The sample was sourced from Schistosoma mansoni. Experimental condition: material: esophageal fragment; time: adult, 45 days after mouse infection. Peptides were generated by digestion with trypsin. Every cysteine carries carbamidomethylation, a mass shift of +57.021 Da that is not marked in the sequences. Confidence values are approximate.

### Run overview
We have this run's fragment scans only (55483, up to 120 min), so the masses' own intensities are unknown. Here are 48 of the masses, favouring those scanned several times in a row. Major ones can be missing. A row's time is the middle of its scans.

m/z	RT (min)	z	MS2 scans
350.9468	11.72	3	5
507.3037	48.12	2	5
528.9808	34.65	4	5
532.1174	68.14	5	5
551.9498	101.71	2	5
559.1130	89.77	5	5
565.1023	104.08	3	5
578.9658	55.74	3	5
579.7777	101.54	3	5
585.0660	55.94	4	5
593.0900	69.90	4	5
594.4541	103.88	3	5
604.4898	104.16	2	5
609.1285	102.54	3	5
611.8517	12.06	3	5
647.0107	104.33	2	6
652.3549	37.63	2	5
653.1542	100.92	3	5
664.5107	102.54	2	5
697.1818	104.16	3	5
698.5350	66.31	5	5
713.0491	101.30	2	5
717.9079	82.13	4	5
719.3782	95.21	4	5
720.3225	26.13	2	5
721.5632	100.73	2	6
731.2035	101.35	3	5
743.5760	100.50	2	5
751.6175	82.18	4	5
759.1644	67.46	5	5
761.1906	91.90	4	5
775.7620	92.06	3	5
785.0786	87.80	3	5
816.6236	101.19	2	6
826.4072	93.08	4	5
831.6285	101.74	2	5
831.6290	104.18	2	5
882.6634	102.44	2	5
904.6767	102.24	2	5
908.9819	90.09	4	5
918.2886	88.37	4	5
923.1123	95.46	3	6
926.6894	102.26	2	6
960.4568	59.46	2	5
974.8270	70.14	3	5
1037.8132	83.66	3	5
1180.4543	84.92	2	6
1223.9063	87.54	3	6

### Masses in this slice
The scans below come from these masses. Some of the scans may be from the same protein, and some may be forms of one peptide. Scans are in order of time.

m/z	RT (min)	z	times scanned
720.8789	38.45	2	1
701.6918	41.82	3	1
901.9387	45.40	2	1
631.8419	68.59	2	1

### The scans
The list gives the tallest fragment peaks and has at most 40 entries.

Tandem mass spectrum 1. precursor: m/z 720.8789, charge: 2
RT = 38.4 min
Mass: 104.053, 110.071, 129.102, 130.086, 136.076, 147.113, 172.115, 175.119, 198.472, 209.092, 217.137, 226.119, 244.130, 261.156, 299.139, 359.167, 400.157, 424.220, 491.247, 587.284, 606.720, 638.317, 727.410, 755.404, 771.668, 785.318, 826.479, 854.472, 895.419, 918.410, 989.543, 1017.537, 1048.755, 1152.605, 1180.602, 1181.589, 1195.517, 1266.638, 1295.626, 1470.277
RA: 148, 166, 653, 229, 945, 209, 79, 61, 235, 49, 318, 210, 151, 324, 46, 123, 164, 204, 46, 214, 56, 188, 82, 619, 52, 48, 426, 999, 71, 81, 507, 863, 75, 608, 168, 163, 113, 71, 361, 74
Call: SDRLPSVVYYNK (very high)
Explained peaks: 129.102 (y1-H2O), 130.086 (y1-NH3), 136.076 (immonium Y), 147.113 (y1), 244.130 (y2-NH3), 261.156 (y2), 359.167 (b3), 424.220 (y3), 587.284 (y4), 727.410 (a7), 755.404 (b7), 826.479 (a8), 854.472 (b8), 989.543 (a9), 1017.537 (b9), 1152.605 (a10), 1180.602 (b10)
Another precursor seems to contribute: MINDAEQFAASDK (2+, m/z 720.33): 491.247 (y5), 638.317 (y6), 895.419 (y8), 1195.517 (y11)

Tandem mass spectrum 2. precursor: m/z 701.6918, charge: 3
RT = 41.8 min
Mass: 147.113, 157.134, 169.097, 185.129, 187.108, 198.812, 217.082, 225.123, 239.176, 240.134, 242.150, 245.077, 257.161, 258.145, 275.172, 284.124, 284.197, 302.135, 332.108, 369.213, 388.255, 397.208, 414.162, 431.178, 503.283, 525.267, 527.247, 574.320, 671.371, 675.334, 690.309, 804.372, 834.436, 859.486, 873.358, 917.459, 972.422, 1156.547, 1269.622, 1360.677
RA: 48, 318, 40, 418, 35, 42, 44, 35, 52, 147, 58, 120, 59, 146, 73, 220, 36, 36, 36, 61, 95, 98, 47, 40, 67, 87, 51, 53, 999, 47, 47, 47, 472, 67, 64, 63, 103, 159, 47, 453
Call: LAVSDEKPSDNIYPADIQK (very high)
Explained peaks: 147.113 (y1), 157.134 (a2), 169.097 (internal PA), 185.129 (b2), 187.108 (internal VS), 217.082 (internal DE-CO), 242.150 (internal IQ), 245.077 (internal DE), 257.161 (y2-H2O), 258.145 (y2-NH3), 275.172 (y2), 284.124 (internal PAD), 284.197 (b3), 302.135 (internal VSD), 332.108 (internal SDE), 388.255 (y3), 397.208 (internal PADI), 414.162 (internal PSDN), 431.178 (internal VSDE), 503.283 (y4), 525.267 (internal PADIQ), 527.247 (internal PSDNI), 574.320 (y5), 671.371 (y6), 690.309 (internal PSDNIY), 834.436 (y7), 1156.547 (b11), 1269.622 (b12), 1360.677 (y12)

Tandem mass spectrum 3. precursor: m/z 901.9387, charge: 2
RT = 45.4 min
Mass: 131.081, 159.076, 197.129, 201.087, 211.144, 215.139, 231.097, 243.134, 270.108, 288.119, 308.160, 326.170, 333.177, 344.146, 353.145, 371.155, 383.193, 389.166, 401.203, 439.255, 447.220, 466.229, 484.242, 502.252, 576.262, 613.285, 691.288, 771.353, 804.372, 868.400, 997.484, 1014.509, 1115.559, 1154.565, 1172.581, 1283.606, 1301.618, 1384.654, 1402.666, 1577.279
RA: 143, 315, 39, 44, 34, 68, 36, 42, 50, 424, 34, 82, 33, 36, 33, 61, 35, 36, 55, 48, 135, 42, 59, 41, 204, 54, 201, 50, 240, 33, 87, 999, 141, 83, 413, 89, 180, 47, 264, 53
Call: SAELTEGTPILDENGEK (very high)
Explained peaks: 131.081 (a2), 159.076 (b2), 197.129 (internal LT-H2O), 201.087 (internal AE), 211.144 (internal PI), 215.139 (internal LT), 231.097 (internal TE), 243.134 (internal EL), 270.108 (b3-H2O), 288.119 (b3), 333.177 (y3), 383.193 (b4-H2O), 389.166 (internal TEGT), 401.203 (b4), 439.255 (internal PILD), 447.220 (y4), 484.242 (b5-H2O), 502.252 (b5), 576.262 (y5), 613.285 (b6-H2O), 691.288 (y6), 771.353 (b8-H2O), 804.372 (y7), 868.400 (b9-H2O), 997.484 (y9-NH3), 1014.509 (y9), 1115.559 (y10), 1154.565 (y11-H2O), 1172.581 (y11), 1283.606 (y12-H2O), 1301.618 (y12), 1384.654 (y13-H2O), 1402.666 (y13)

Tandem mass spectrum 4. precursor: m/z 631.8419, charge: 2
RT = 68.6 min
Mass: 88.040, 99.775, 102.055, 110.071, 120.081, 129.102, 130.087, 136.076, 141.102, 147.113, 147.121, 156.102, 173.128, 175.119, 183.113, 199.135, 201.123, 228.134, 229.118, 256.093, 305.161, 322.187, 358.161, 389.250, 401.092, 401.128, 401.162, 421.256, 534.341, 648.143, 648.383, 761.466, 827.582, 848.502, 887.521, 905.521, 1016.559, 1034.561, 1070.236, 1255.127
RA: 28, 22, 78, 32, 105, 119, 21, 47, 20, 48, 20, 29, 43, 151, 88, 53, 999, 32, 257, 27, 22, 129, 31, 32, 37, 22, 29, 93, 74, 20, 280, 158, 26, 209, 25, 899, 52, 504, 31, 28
Call: DLEGSINLVFR (very high)
Explained peaks: 88.040 (a1), 102.055 (immonium E), 120.081 (immonium F), 175.119 (y1), 201.123 (a2), 228.134 (internal IN), 229.118 (b2), 305.161 (y2-NH3), 322.187 (y2), 358.161 (b3), 421.256 (y3), 534.341 (y4), 648.383 (y5), 761.466 (y6), 848.502 (y7), 905.521 (y8), 1016.559 (y9-H2O), 1034.561 (y9)

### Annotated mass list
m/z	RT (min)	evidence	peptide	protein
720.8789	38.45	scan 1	SDRLPSVVYYNK	Sidoreflexin (A0A5K4EZF7)
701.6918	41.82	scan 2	LAVSDEKPSDNIYPADIQK	Protein VAC14 homolog (A0A5K4F1H6)
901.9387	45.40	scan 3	SAELTEGTPILDENGEK	Sidoreflexin (A0A5K4EZF7)
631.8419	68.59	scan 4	DLEGSINLVFR	CUE domain-containing protein (G4VPA5)

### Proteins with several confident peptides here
- Scans 1 and 3: 2 peptides of Sidoreflexin (A0A5K4EZF7). These scans cover residues 203-219 and 316-327 of its 329 residues.